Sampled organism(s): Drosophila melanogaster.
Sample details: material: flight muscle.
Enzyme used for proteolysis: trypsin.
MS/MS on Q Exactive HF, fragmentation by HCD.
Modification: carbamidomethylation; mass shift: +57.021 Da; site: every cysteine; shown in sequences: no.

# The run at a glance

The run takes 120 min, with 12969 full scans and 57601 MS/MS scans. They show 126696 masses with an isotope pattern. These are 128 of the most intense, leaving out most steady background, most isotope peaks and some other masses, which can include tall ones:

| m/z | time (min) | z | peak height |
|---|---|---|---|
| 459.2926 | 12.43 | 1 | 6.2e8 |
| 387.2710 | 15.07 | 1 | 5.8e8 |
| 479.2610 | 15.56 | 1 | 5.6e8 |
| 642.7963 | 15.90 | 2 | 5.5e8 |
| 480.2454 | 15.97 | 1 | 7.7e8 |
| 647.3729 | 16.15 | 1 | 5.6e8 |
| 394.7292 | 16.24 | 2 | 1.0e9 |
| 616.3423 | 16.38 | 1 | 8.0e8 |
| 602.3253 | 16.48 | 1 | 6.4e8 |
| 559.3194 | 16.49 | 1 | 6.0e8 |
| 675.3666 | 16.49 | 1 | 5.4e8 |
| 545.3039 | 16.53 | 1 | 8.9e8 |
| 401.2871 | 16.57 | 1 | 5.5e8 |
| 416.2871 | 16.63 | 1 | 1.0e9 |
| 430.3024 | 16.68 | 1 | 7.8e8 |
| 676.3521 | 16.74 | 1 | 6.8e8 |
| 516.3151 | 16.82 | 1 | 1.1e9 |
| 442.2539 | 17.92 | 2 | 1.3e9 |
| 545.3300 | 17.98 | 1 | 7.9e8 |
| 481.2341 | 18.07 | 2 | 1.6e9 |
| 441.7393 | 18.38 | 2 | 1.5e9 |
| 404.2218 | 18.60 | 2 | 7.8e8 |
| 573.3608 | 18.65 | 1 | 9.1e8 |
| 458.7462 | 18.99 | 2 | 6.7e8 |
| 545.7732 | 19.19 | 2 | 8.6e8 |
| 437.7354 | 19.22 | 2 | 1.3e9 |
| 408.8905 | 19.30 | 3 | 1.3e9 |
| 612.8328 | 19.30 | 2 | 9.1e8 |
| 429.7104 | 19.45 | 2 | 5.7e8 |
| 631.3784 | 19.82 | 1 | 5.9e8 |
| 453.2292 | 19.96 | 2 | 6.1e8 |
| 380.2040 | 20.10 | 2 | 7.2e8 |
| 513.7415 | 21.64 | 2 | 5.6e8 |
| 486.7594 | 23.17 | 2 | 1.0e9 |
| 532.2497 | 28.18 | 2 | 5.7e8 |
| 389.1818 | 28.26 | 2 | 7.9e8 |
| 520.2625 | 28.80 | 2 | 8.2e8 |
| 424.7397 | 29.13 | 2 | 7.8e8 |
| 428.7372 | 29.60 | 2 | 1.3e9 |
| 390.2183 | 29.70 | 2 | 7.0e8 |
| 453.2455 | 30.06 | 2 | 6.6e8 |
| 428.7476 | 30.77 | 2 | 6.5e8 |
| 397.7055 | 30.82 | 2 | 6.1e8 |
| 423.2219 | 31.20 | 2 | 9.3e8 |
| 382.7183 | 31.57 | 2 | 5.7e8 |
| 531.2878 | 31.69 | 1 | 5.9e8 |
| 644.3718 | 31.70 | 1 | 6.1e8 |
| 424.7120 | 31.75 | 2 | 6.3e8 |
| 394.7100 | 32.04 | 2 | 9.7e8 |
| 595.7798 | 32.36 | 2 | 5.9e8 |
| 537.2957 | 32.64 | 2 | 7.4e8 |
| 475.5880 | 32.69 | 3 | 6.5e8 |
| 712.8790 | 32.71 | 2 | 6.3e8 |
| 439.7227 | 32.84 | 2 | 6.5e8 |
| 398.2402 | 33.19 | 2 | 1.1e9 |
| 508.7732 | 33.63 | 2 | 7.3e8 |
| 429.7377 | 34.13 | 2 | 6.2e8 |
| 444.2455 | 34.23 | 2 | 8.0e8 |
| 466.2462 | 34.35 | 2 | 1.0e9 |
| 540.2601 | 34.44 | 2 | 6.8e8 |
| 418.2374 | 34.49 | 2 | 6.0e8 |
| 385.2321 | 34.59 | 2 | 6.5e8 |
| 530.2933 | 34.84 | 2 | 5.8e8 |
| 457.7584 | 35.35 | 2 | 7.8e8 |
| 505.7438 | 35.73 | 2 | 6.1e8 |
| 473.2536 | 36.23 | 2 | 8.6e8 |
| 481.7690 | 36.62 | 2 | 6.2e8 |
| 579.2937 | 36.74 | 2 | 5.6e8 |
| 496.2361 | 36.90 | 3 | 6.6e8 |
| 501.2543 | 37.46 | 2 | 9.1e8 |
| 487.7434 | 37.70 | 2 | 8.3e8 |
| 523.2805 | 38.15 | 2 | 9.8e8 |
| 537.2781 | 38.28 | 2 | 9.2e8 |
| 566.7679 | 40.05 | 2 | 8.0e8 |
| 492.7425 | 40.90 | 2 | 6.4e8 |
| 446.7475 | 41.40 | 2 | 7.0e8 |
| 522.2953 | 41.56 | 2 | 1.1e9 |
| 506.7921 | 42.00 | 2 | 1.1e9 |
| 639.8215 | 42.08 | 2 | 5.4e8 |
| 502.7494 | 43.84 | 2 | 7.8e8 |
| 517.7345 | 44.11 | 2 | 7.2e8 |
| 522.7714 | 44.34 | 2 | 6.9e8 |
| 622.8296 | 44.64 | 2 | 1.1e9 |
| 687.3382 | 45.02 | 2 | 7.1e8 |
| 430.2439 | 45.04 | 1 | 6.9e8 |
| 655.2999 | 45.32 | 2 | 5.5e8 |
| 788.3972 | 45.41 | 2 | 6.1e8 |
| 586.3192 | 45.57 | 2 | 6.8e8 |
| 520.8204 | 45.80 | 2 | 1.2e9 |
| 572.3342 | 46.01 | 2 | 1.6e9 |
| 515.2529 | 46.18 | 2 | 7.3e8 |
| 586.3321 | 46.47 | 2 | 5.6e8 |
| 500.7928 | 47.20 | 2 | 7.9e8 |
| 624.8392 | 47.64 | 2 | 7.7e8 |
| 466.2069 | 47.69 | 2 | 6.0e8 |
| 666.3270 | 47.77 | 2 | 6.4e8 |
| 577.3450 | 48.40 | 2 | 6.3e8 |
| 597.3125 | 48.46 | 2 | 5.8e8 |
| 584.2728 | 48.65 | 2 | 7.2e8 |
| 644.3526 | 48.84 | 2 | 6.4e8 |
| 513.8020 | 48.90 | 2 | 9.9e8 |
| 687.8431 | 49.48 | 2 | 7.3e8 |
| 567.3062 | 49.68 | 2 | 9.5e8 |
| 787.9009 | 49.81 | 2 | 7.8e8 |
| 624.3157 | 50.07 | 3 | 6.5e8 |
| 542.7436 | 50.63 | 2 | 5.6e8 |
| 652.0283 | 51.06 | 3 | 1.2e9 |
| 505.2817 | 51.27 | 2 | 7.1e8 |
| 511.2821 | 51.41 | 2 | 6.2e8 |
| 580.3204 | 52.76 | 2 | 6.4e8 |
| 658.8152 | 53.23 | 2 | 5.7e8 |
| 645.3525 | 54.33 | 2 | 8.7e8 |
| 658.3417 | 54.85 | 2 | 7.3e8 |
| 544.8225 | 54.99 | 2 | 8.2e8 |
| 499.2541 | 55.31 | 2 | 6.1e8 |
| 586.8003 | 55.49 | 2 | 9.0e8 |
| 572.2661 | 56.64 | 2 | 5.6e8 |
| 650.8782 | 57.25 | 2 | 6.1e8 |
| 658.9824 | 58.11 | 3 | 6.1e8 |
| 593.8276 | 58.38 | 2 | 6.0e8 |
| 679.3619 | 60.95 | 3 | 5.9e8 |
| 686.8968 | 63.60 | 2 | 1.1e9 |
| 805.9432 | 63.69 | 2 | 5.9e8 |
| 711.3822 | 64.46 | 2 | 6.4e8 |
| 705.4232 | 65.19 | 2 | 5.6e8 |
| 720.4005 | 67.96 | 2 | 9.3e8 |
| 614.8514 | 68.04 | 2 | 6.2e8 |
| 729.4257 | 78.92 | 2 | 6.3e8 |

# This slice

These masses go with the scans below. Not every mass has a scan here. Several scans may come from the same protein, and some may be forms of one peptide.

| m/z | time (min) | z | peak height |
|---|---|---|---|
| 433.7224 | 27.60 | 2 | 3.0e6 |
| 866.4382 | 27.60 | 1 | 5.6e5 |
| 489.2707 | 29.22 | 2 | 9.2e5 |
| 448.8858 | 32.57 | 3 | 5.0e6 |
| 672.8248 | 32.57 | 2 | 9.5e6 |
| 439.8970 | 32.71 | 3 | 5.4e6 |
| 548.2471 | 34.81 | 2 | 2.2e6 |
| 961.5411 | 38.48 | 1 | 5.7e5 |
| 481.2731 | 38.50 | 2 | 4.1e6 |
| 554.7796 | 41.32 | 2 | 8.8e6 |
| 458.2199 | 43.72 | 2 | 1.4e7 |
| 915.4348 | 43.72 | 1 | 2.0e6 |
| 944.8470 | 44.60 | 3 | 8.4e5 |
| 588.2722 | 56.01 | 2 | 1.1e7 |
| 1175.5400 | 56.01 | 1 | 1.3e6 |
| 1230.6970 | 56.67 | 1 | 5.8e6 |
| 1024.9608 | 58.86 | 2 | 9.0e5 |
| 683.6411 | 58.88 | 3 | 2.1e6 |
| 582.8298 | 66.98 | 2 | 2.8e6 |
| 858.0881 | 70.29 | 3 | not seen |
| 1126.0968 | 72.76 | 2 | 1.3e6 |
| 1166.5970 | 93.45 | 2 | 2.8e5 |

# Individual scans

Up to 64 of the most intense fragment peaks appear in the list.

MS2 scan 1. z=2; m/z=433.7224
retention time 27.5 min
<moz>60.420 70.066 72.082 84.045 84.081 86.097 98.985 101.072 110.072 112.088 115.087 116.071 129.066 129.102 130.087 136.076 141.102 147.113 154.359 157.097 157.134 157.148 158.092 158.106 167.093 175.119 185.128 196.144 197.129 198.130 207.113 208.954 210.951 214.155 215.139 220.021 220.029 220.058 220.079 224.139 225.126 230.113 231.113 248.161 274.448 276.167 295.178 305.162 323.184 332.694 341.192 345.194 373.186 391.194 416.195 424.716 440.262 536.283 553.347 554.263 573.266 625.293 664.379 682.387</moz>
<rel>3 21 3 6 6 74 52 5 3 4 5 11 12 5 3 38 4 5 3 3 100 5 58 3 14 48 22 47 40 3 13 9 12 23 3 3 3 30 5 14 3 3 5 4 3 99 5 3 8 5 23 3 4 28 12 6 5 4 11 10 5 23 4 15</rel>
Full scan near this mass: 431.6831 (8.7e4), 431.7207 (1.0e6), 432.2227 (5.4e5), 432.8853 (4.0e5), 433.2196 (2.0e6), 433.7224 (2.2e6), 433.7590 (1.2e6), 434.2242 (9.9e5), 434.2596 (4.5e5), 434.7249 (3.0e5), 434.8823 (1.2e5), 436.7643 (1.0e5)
Assignment: QIAYDTR
Match probability: 98%
Protein: RE28319p (FipoQ, Q8IGU5)
Peak assignments: y1 175.12; y2 276.17; y3 391.19; y4 554.26; y5 625.29; y1-NH3 158.09; y3-H2O 373.19; b2-H2O 224.14; b2-NH3 225.13; b3-H2O 295.18; b5-H2O 573.27; a1 101.07; a2 214.16; prec-H2O++ 424.72; internal IA-CO 157.13; internal IA 185.13; imm(Q-NH3) 84.05; imm(L/I) 86.10; imm(R-NH3) 112.09; imm(Y) 136.08

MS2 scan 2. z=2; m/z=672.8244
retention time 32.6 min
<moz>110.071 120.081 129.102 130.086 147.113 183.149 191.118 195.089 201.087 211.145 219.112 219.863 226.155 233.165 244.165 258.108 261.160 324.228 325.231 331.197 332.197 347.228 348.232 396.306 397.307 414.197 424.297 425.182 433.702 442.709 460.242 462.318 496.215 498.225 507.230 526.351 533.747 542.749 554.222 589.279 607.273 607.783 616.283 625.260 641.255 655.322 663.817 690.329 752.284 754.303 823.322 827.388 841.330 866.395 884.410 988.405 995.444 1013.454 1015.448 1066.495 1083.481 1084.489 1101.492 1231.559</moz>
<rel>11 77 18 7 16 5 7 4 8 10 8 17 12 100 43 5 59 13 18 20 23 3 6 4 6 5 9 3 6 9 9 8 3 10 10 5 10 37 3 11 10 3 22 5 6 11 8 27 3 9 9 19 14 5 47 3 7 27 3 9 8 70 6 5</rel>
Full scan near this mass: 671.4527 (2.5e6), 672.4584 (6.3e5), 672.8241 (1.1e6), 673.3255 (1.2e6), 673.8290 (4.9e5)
Assignment: LFAEGHTEESPK
Match probability: 99%
Protein: Tetratricopeptide repeat protein 19 homolog, mitochondrial (Ttc19, Q8SYD0)
Peak assignments: y1 147.11; y2 244.17; y3 331.20; y4 460.24; y5 589.28; y6 690.33; y7 827.39; y7++ 414.20; y8 884.41; y8++ 442.71; y9 1013.45; y9++ 507.23; y10 1084.49; y10++ 542.75; y11 1231.56; y11++ 616.28; b2 261.16; b3 332.20; b6 655.32; b10 1101.49; y1-H2O 129.10; y1-NH3 130.09; y2-H2O 226.16; y8-H2O 866.40; y8-H2O++ 433.70; y9-H2O 995.44; y9-H2O++ 498.23; y10-H2O++ 533.75; y11-H2O++ 607.27; b10-H2O 1083.48; a2 233.17; prec-H2O++ 663.82; internal FA-CO 191.12; internal GH 195.09; internal AE 201.09; internal FA 219.11; internal AEG 258.11; imm(H) 110.07; imm(F) 120.08

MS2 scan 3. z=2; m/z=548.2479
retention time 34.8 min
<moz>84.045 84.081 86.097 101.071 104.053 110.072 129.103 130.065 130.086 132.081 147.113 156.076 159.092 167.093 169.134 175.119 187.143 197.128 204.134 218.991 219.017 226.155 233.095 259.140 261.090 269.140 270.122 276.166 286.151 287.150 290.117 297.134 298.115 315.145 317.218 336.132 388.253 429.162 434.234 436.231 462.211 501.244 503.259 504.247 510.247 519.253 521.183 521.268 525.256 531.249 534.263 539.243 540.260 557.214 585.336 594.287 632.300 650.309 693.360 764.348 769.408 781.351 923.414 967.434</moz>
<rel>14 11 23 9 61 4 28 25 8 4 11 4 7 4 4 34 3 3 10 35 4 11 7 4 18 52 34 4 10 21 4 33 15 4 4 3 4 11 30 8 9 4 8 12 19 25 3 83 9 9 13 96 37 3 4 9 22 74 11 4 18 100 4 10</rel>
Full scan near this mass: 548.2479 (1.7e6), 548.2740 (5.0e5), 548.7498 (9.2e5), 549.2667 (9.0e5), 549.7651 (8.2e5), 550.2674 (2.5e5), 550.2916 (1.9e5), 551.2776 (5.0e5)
Assignment: QWMESGTTR
Match probability: 99%
Protein: RE28319p (FipoQ, Q8IGU5)
Peak assignments: y1 175.12; y2 276.17; y4 434.23; y5 521.27; y6 650.31; y7 781.35; y8 967.43; b2 315.15; y2-NH3 259.14; y5-H2O 503.26; y6-H2O 632.30; b2-H2O 297.13; b2-NH3 298.12; b3-NH3 429.16; b4-H2O 557.21; a1 101.07; a2 287.15; prec-H2O++ 539.24; internal ME-CO 233.10; internal ME 261.09; imm(E-H2O) 84.05; imm(M) 104.05; imm(W) 159.09

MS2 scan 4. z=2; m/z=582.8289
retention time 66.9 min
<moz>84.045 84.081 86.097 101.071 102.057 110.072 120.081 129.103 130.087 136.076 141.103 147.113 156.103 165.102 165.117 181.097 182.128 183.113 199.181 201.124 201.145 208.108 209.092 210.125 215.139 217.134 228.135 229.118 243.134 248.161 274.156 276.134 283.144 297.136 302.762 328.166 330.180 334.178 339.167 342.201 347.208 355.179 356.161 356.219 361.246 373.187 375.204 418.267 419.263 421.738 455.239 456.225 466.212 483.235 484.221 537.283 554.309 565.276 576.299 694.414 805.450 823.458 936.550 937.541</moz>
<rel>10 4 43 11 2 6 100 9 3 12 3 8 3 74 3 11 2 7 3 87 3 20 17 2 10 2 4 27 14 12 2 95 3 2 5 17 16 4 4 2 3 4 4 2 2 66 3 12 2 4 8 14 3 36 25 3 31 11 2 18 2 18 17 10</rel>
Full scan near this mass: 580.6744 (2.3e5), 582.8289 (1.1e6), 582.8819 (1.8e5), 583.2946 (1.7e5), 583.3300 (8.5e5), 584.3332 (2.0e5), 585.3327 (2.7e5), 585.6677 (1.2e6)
Assignment: DILELYGLTK
Match probability: 99%
Protein: Tetratricopeptide repeat protein 19 homolog, mitochondrial (Ttc19, Q8SYD0)
Peak assignments: y1 147.11; y2 248.16; y3 361.25; y4 418.27; y6 694.41; y7 823.46; y8 936.55; b2 229.12; b3 342.20; y1-H2O 129.10; y1-NH3 130.09; y7-H2O 805.45; a2 201.12; internal LYG 334.18; internal ILE 356.22; imm(E-H2O) 84.05; imm(K-NH3) 84.08; imm(L/I) 86.10; imm(E) 102.06; imm(Y) 136.08

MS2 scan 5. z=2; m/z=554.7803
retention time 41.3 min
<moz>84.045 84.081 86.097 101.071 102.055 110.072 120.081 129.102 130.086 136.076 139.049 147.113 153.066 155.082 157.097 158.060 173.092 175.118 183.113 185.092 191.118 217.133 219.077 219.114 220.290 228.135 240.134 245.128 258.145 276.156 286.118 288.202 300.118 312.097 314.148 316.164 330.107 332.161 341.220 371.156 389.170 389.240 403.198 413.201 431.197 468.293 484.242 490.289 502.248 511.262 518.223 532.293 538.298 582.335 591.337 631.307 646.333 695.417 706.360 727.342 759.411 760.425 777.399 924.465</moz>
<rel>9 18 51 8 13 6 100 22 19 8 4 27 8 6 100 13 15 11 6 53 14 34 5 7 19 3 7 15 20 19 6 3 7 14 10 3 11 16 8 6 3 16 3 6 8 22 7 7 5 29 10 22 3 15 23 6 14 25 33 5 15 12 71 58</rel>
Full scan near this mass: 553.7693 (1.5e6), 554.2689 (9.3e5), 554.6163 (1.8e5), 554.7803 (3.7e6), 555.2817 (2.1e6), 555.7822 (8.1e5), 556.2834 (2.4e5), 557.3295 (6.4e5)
Assignment: SPFADTTIEK
Match probability: 99%
Protein: RE28319p (FipoQ, Q8IGU5)
Peak assignments: y1 147.11; y2 276.16; y3 389.24; y4 490.29; y5 591.34; y6 706.36; y7 777.40; y8 924.47; y9++ 511.26; b2 185.09; b3 332.16; b4 403.20; b5 518.22; y1-H2O 129.10; y1-NH3 130.09; y2-H2O 258.15; b3-H2O 314.15; a2 157.10; internal FA-CO 191.12; internal PF-CO 217.13; internal FA 219.11; internal PF 245.13; internal PFA 316.16; internal ADTT 389.17; imm(E-H2O) 84.05; imm(K-NH3) 84.08; imm(L/I) 86.10; imm(E) 102.06; imm(F) 120.08

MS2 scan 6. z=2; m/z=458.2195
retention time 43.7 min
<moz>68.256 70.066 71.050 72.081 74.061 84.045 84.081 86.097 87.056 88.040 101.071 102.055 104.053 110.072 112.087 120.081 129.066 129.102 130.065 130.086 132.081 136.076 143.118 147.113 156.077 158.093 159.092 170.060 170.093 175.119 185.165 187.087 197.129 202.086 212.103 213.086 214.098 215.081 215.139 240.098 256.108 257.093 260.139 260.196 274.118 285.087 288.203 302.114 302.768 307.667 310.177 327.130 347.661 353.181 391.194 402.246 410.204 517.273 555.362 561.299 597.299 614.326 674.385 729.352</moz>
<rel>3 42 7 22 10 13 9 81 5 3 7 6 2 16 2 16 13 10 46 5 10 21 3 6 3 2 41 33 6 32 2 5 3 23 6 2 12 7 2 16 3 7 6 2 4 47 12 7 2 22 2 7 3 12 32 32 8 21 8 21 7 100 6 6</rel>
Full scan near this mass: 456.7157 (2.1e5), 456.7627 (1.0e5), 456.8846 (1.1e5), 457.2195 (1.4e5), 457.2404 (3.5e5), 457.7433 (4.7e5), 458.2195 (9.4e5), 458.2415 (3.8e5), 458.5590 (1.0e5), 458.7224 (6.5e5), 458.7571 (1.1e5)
Assignment: WDPDNLR
Match probability: 99%
Protein: RE28319p (FipoQ, Q8IGU5)
Peak assignments: y1 175.12; y2 288.20; y3 402.25; y4 517.27; y5 614.33; y5++ 307.67; y6 729.35; b2 302.11; y1-NH3 158.09; y5-NH3 597.30; a2 274.12; internal DP 213.09; internal PDN 327.13; imm(P) 70.07; imm(L/I) 86.10; imm(N) 87.06; imm(D) 88.04; imm(R-NH3) 112.09; imm(W) 159.09

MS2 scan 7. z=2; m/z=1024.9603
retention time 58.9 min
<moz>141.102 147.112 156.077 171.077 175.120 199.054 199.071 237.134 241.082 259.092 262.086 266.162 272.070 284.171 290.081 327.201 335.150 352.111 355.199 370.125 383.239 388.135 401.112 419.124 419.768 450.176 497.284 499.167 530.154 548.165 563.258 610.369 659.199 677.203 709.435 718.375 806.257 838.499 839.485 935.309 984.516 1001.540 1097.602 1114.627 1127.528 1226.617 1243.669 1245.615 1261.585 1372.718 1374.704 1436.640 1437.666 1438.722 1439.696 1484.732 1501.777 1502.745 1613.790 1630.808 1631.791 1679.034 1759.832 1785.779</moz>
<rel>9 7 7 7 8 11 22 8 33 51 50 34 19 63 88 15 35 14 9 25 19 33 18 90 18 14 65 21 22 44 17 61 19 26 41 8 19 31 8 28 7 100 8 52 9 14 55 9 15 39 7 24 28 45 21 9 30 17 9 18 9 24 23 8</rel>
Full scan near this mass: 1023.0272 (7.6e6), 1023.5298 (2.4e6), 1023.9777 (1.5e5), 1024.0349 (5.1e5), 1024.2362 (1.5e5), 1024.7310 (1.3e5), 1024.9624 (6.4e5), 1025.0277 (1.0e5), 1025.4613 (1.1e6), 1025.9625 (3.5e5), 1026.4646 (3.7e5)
Assignment: CEEEEEEIYEVINVHK
Match probability: 99%
Protein: RE28319p (FipoQ, Q8IGU5)
Peak assignments: y1 147.11; y2 284.17; y3 383.24; y4 497.28; y5 610.37; y6 709.44; y8 1001.54; y9 1114.63; y10 1243.67; y11 1372.72; y12 1501.78; y13 1630.81; y14 1759.83; b2 290.08; b3 419.12; b4 548.17; b5 677.20; b6 806.26; b7 935.31; y2-H2O 266.16; y8-NH3 984.52; y9-NH3 1097.60; y12-NH3 1484.73; y13-NH3 1613.79; b2-H2O 272.07; b3-H2O 401.11; b4-H2O 530.15; b5-H2O 659.20; a2 262.09; internal VH 237.13; internal EE-H2O 241.08; internal EE 259.09; internal VIN 327.20; internal EEE-H2O 370.13; internal EEE 388.14

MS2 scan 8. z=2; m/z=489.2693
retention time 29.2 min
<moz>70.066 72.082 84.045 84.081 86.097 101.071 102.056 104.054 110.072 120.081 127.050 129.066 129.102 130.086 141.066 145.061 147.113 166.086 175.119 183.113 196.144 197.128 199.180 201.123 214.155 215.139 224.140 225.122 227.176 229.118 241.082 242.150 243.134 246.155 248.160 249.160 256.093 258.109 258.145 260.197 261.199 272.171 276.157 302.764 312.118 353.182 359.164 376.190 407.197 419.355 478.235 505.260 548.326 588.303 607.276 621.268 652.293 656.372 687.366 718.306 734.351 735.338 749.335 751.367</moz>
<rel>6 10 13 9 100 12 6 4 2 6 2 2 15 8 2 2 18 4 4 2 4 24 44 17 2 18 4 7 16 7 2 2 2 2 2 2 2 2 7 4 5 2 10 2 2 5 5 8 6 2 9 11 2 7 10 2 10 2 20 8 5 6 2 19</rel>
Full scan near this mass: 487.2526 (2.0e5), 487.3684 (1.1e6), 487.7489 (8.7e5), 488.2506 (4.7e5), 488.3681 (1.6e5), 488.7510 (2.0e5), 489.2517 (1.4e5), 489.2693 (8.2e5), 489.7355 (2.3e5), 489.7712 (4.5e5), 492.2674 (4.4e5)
Assignment: IIVM[+15.9949]GTAEK
Match probability: 98%
Protein: RE28319p (FipoQ, Q8IGU5)
Peak assignments: y1 147.11; y2 276.16; y5 505.26; y6 652.29; y7 751.37; y7++ 376.19; b2 227.18; y1-H2O 129.10; y1-NH3 130.09; y2-H2O 258.15; y6-CH4SO 588.30; y7-CH4SO 687.37; y7-NH3 734.35; a2 199.18; imm(V) 72.08; imm(E-H2O) 84.05; imm(K-NH3) 84.08; imm(L/I) 86.10; imm(E) 102.06; imm(M) 104.05
Probable co-eluting peptide: ELQEAMEK [z=2] - b2 243.13; y3 407.20; y4 478.24; y5 607.28; y6 735.34

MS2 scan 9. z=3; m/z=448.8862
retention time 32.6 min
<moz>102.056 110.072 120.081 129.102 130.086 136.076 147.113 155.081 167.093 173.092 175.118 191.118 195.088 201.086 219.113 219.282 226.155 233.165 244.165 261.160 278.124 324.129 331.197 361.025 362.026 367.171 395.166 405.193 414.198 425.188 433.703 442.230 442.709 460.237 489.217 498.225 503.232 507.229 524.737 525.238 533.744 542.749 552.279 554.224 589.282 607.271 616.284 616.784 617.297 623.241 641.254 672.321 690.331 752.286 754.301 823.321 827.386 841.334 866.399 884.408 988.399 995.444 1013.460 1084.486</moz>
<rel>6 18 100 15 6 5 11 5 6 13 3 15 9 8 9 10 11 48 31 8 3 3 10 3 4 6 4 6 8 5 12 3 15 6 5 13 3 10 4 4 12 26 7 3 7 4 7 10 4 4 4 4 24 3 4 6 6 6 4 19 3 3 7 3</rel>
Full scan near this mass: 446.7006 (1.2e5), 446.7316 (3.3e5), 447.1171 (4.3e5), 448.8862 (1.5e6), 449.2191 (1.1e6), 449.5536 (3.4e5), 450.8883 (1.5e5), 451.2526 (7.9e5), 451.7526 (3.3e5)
The same neutral mass as scan 2, in a different charge state and at about the same time. Recurring here: scan 2's y7++, y8, y8++, y9, y9++, y10, y10++ and y11++.
Assignment: LFAEGHTEESPK
Match probability: 99%
Protein: Tetratricopeptide repeat protein 19 homolog, mitochondrial (Ttc19, Q8SYD0)
Peak assignments: y1 147.11; y2 244.17; y3 331.20; y4 460.24; y5 589.28; y6 690.33; y7 827.39; y7++ 414.20; y8 884.41; y8++ 442.71; y9 1013.46; y9++ 507.23; y10 1084.49; y10++ 542.75; y11++ 616.28; b2 261.16; y1-H2O 129.10; y1-NH3 130.09; y2-H2O 226.16; y4-H2O 442.23; y6-H2O 672.32; y7-H2O++ 405.19; y8-H2O 866.40; y8-H2O++ 433.70; y9-H2O 995.44; y9-H2O++ 498.23; y10-H2O++ 533.74; y11-H2O++ 607.27; a2 233.17; internal GH-CO 167.09; internal AE-CO 173.09; internal FA-CO 191.12; internal GH 195.09; internal AE 201.09; internal FA 219.11; internal EGH 324.13; internal AEGH 395.17; imm(E) 102.06; imm(H) 110.07; imm(F) 120.08; y11++ 13C 616.78

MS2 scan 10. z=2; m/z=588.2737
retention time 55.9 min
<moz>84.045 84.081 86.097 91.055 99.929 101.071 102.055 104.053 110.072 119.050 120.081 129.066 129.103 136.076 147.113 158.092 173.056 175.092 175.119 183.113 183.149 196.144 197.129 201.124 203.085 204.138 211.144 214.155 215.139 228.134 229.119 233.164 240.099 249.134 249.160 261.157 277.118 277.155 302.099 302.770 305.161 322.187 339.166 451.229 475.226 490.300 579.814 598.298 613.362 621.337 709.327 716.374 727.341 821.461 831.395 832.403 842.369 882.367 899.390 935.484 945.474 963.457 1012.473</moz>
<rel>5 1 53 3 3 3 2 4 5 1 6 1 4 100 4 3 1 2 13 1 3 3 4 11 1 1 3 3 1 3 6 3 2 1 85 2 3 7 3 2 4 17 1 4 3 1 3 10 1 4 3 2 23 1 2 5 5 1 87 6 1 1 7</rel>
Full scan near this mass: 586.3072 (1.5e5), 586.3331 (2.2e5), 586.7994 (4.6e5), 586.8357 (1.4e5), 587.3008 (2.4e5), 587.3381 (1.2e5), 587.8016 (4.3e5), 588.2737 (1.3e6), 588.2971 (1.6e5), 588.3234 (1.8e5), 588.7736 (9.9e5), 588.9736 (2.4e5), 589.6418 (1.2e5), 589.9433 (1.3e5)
Assignment: YIGDEFEFR
Match probability: 99%
Protein: Regucalcin (regucalcin-RD, C6TP78)
Peak assignments: y1 175.12; y2 322.19; y3 451.23; y4 598.30; y5 727.34; y6 842.37; y7 899.39; y8 1012.47; b2 277.16; y1-NH3 158.09; y2-NH3 305.16; y5-H2O 709.33; y7-NH3 882.37; a2 249.16; internal GD 173.06; internal EF 277.12; internal GDE 302.10; imm(E-H2O) 84.05; imm(L/I) 86.10; imm(E) 102.06; imm(F) 120.08; imm(Y) 136.08

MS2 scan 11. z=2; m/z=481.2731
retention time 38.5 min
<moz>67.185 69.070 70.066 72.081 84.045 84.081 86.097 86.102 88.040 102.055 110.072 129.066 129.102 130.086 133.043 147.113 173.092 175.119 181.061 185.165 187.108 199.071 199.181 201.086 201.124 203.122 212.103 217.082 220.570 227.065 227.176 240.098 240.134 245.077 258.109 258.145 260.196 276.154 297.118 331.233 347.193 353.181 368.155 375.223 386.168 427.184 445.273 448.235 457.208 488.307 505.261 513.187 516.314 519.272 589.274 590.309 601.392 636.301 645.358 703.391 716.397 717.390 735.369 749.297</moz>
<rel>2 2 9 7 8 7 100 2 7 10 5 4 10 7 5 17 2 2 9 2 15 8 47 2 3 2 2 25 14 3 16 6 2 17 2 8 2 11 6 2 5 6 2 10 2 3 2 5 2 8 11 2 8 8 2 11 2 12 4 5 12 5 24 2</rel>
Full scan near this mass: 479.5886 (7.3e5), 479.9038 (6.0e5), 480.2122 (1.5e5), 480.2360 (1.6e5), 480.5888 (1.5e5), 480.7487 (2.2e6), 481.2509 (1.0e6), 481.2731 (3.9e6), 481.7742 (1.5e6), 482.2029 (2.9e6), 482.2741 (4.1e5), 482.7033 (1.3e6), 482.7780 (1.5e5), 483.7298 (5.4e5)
Against scan 8, this peptide measures about 15.99 Da lighter. Recurring here: scan 8's b2, y1, y2 and y5. Shifted by that mass: scan 8's y6 to 636.30, y7 to 735.37.
Assignment: IIVMGTAEK
Match probability: 99%
Protein: RE28319p (FipoQ, Q8IGU5)
Peak assignments: y1 147.11; y2 276.15; y3 347.19; y4 448.24; y5 505.26; y6 636.30; y7 735.37; b2 227.18; y1-H2O 129.10; y1-NH3 130.09; y2-H2O 258.15; a2 199.18; internal TA 173.09; internal AE 201.09; imm(V) 72.08; imm(E-H2O) 84.05; imm(K-NH3) 84.08; imm(L/I) 86.10; imm(E) 102.06

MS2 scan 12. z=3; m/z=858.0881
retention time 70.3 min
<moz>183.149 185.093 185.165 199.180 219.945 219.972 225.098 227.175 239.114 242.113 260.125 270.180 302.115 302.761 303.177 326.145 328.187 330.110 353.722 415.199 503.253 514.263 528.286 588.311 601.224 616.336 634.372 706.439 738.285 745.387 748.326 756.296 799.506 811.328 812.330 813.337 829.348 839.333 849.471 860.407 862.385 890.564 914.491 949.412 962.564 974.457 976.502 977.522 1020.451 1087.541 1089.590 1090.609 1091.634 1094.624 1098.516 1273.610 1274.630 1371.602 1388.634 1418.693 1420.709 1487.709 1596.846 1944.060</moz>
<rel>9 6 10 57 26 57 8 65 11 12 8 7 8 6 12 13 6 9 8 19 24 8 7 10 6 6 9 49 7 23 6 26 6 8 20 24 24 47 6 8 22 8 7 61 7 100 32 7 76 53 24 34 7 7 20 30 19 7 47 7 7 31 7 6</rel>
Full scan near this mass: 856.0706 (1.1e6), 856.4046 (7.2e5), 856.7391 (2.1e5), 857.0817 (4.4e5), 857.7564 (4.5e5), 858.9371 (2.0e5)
Assignment: LGVNIHVDQLMDTIASNCGNLER at M+3
Match probability: 90%
Protein: RE28319p (FipoQ, Q8IGU5)
Peak assignments: y5 588.31; y6 748.33; y7 862.39; y8 949.41; y9 1020.45; b3 270.18; b6 634.37; b9 976.50; b10 1089.59; y4-NH3 514.26; b13-H2O 1418.69

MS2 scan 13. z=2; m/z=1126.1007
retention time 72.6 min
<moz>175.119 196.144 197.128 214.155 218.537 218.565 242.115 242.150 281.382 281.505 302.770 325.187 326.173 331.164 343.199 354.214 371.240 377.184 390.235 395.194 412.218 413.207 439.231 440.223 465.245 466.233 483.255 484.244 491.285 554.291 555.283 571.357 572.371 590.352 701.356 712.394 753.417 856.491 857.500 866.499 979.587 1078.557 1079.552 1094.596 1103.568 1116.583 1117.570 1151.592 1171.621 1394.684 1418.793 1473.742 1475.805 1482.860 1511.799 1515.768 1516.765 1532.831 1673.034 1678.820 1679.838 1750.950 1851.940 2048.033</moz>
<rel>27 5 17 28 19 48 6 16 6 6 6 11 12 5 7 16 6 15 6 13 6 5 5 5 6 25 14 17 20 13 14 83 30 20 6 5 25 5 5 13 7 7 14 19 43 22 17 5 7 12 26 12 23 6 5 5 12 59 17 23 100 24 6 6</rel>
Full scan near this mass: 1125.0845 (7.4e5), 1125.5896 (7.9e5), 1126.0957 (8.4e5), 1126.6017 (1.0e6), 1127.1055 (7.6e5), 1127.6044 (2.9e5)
Assignment: QITSAAFGGPNLDILYVTTAAK
Match probability: 99%
Protein: Regucalcin (regucalcin-RD, C6TP78)
Peak assignments: y4 390.24; y5 491.29; y6 590.35; y7 753.42; y8 866.50; y9 979.59; y13 1418.79; y14 1475.81; y15 1532.83; y17 1750.95; b2 242.15; b3 343.20; b3-H2O 325.19; b3-NH3 326.17; b4-H2O 412.22; b4-NH3 413.21; b5-H2O 483.26; b5-NH3 484.24; b6-H2O 554.29; b6-NH3 555.28; b7-H2O 701.36; a2 214.16; internal TSAA 331.16; internal SAAF 377.18

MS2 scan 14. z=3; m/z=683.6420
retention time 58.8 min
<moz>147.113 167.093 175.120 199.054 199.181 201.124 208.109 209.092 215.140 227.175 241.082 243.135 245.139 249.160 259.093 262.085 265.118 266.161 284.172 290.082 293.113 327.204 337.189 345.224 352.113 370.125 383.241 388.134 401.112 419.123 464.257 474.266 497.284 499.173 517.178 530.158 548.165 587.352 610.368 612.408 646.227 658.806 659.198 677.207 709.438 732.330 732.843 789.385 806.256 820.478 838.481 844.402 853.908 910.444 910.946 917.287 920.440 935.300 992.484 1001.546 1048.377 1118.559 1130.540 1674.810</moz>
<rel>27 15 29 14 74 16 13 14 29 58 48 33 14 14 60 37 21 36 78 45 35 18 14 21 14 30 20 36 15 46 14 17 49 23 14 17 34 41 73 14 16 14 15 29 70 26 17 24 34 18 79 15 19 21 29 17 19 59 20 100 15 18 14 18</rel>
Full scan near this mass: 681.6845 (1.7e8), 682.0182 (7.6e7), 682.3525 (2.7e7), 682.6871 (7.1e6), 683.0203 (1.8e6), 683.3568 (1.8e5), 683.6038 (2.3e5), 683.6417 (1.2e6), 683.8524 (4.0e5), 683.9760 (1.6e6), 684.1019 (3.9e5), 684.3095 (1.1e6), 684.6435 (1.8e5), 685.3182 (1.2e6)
Same neutral mass as scan 7, at another charge and at about the same time. Recurring here: scan 7's b7, y1, y2, y3, y4, y5, y6 and y8.
Assignment: CEEEEEEIYEVINVHK
Match probability: 99%
Protein: RE28319p (FipoQ, Q8IGU5)
Peak assignments: y1 147.11; y2 284.17; y3 383.24; y4 497.28; y5 610.37; y6 709.44; y7 838.48; y8 1001.55; b2 290.08; b3 419.12; b4 548.17; b5 677.21; b6 806.26; b7 935.30; b8 1048.38; y2-H2O 266.16; y7-H2O 820.48; b3-H2O 401.11; b4-H2O 530.16; b5-H2O 659.20; b7-H2O 917.29; a2 262.09; internal EI-CO 215.14; internal EE-H2O 241.08; internal EI 243.14; internal EE 259.09; internal YE-CO 265.12; internal YE 293.11; internal VIN 327.20; internal EEE-H2O 370.13; internal EEE 388.13; internal EEEE 517.18

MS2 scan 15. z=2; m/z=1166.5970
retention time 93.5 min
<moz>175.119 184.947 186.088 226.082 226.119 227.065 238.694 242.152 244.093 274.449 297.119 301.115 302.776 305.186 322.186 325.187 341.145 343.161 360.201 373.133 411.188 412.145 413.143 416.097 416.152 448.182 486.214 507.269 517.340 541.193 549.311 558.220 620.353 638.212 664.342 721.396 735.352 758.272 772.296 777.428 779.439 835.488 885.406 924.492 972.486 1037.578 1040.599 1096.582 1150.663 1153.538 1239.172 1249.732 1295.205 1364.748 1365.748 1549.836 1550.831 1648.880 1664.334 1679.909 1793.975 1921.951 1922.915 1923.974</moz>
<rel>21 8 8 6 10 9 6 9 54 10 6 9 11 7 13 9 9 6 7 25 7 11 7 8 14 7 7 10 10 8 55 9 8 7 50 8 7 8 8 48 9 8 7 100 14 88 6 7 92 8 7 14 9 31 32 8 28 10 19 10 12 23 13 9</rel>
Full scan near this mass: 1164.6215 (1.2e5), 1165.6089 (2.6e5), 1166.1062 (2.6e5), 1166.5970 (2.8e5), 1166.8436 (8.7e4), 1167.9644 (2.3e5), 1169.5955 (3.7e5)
Assignment: not identified

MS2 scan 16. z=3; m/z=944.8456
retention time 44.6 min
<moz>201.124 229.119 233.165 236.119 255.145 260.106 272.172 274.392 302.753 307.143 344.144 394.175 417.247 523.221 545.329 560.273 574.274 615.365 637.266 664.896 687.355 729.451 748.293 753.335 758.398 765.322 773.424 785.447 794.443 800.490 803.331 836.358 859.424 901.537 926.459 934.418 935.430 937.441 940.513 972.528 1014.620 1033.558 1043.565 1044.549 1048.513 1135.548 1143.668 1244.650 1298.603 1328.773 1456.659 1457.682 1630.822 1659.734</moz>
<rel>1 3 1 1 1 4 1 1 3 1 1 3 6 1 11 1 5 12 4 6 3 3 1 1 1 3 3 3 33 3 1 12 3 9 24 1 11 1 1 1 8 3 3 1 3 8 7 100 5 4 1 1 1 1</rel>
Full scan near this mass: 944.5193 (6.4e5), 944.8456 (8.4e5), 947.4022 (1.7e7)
Assignment: unidentified

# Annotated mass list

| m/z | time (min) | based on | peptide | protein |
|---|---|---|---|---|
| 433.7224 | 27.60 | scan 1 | QIAYDTR | FipoQ |
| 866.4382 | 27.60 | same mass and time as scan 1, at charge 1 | QIAYDTR | FipoQ |
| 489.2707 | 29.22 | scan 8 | IIVM[+15.9949]GTAEK | FipoQ |
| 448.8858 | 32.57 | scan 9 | LFAEGHTEESPK | Ttc19 |
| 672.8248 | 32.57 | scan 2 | LFAEGHTEESPK | Ttc19 |
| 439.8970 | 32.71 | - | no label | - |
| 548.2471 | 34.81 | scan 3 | QWMESGTTR | FipoQ |
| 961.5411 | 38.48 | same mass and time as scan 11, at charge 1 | IIVMGTAEK | FipoQ |
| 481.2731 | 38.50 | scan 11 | IIVMGTAEK | FipoQ |
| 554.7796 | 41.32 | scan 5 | SPFADTTIEK | FipoQ |
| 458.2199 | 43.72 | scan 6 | WDPDNLR | FipoQ |
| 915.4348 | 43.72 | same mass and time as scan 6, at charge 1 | WDPDNLR | FipoQ |
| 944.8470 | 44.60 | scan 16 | no label | - |
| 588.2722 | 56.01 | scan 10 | YIGDEFEFR | regucalcin-RD |
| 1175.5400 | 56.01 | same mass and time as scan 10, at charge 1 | YIGDEFEFR | regucalcin-RD |
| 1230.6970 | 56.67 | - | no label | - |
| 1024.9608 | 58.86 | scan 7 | CEEEEEEIYEVINVHK | FipoQ |
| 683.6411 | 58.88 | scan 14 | CEEEEEEIYEVINVHK | FipoQ |
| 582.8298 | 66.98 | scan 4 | DILELYGLTK | Ttc19 |
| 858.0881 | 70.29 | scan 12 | LGVNIHVDQLMDTIASNCGNLER at M+3 | FipoQ |
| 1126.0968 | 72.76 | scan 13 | QITSAAFGGPNLDILYVTTAAK | regucalcin-RD |
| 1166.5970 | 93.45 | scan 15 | no label | - |

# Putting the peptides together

- Scans 1, 3, 5, 6, 7, 8, 11, 12 and 14: 7 peptides of RE28319p (FipoQ, Q8IGU5). These scans cover residues 71-80, 110-116, 240-255, 383-391, 448-479 and 484-490 of its 559 residues.
- Scans 2, 4 and 9: 2 peptides of Tetratricopeptide repeat protein 19 homolog, mitochondrial (Ttc19, Q8SYD0). These scans cover residues 167-178 and 222-231 of its 369 residues.
- Scans 10 and 13: 2 peptides of Regucalcin (regucalcin-RD, C6TP78). These scans cover residues 149-157 and 275-296 of its 324 residues.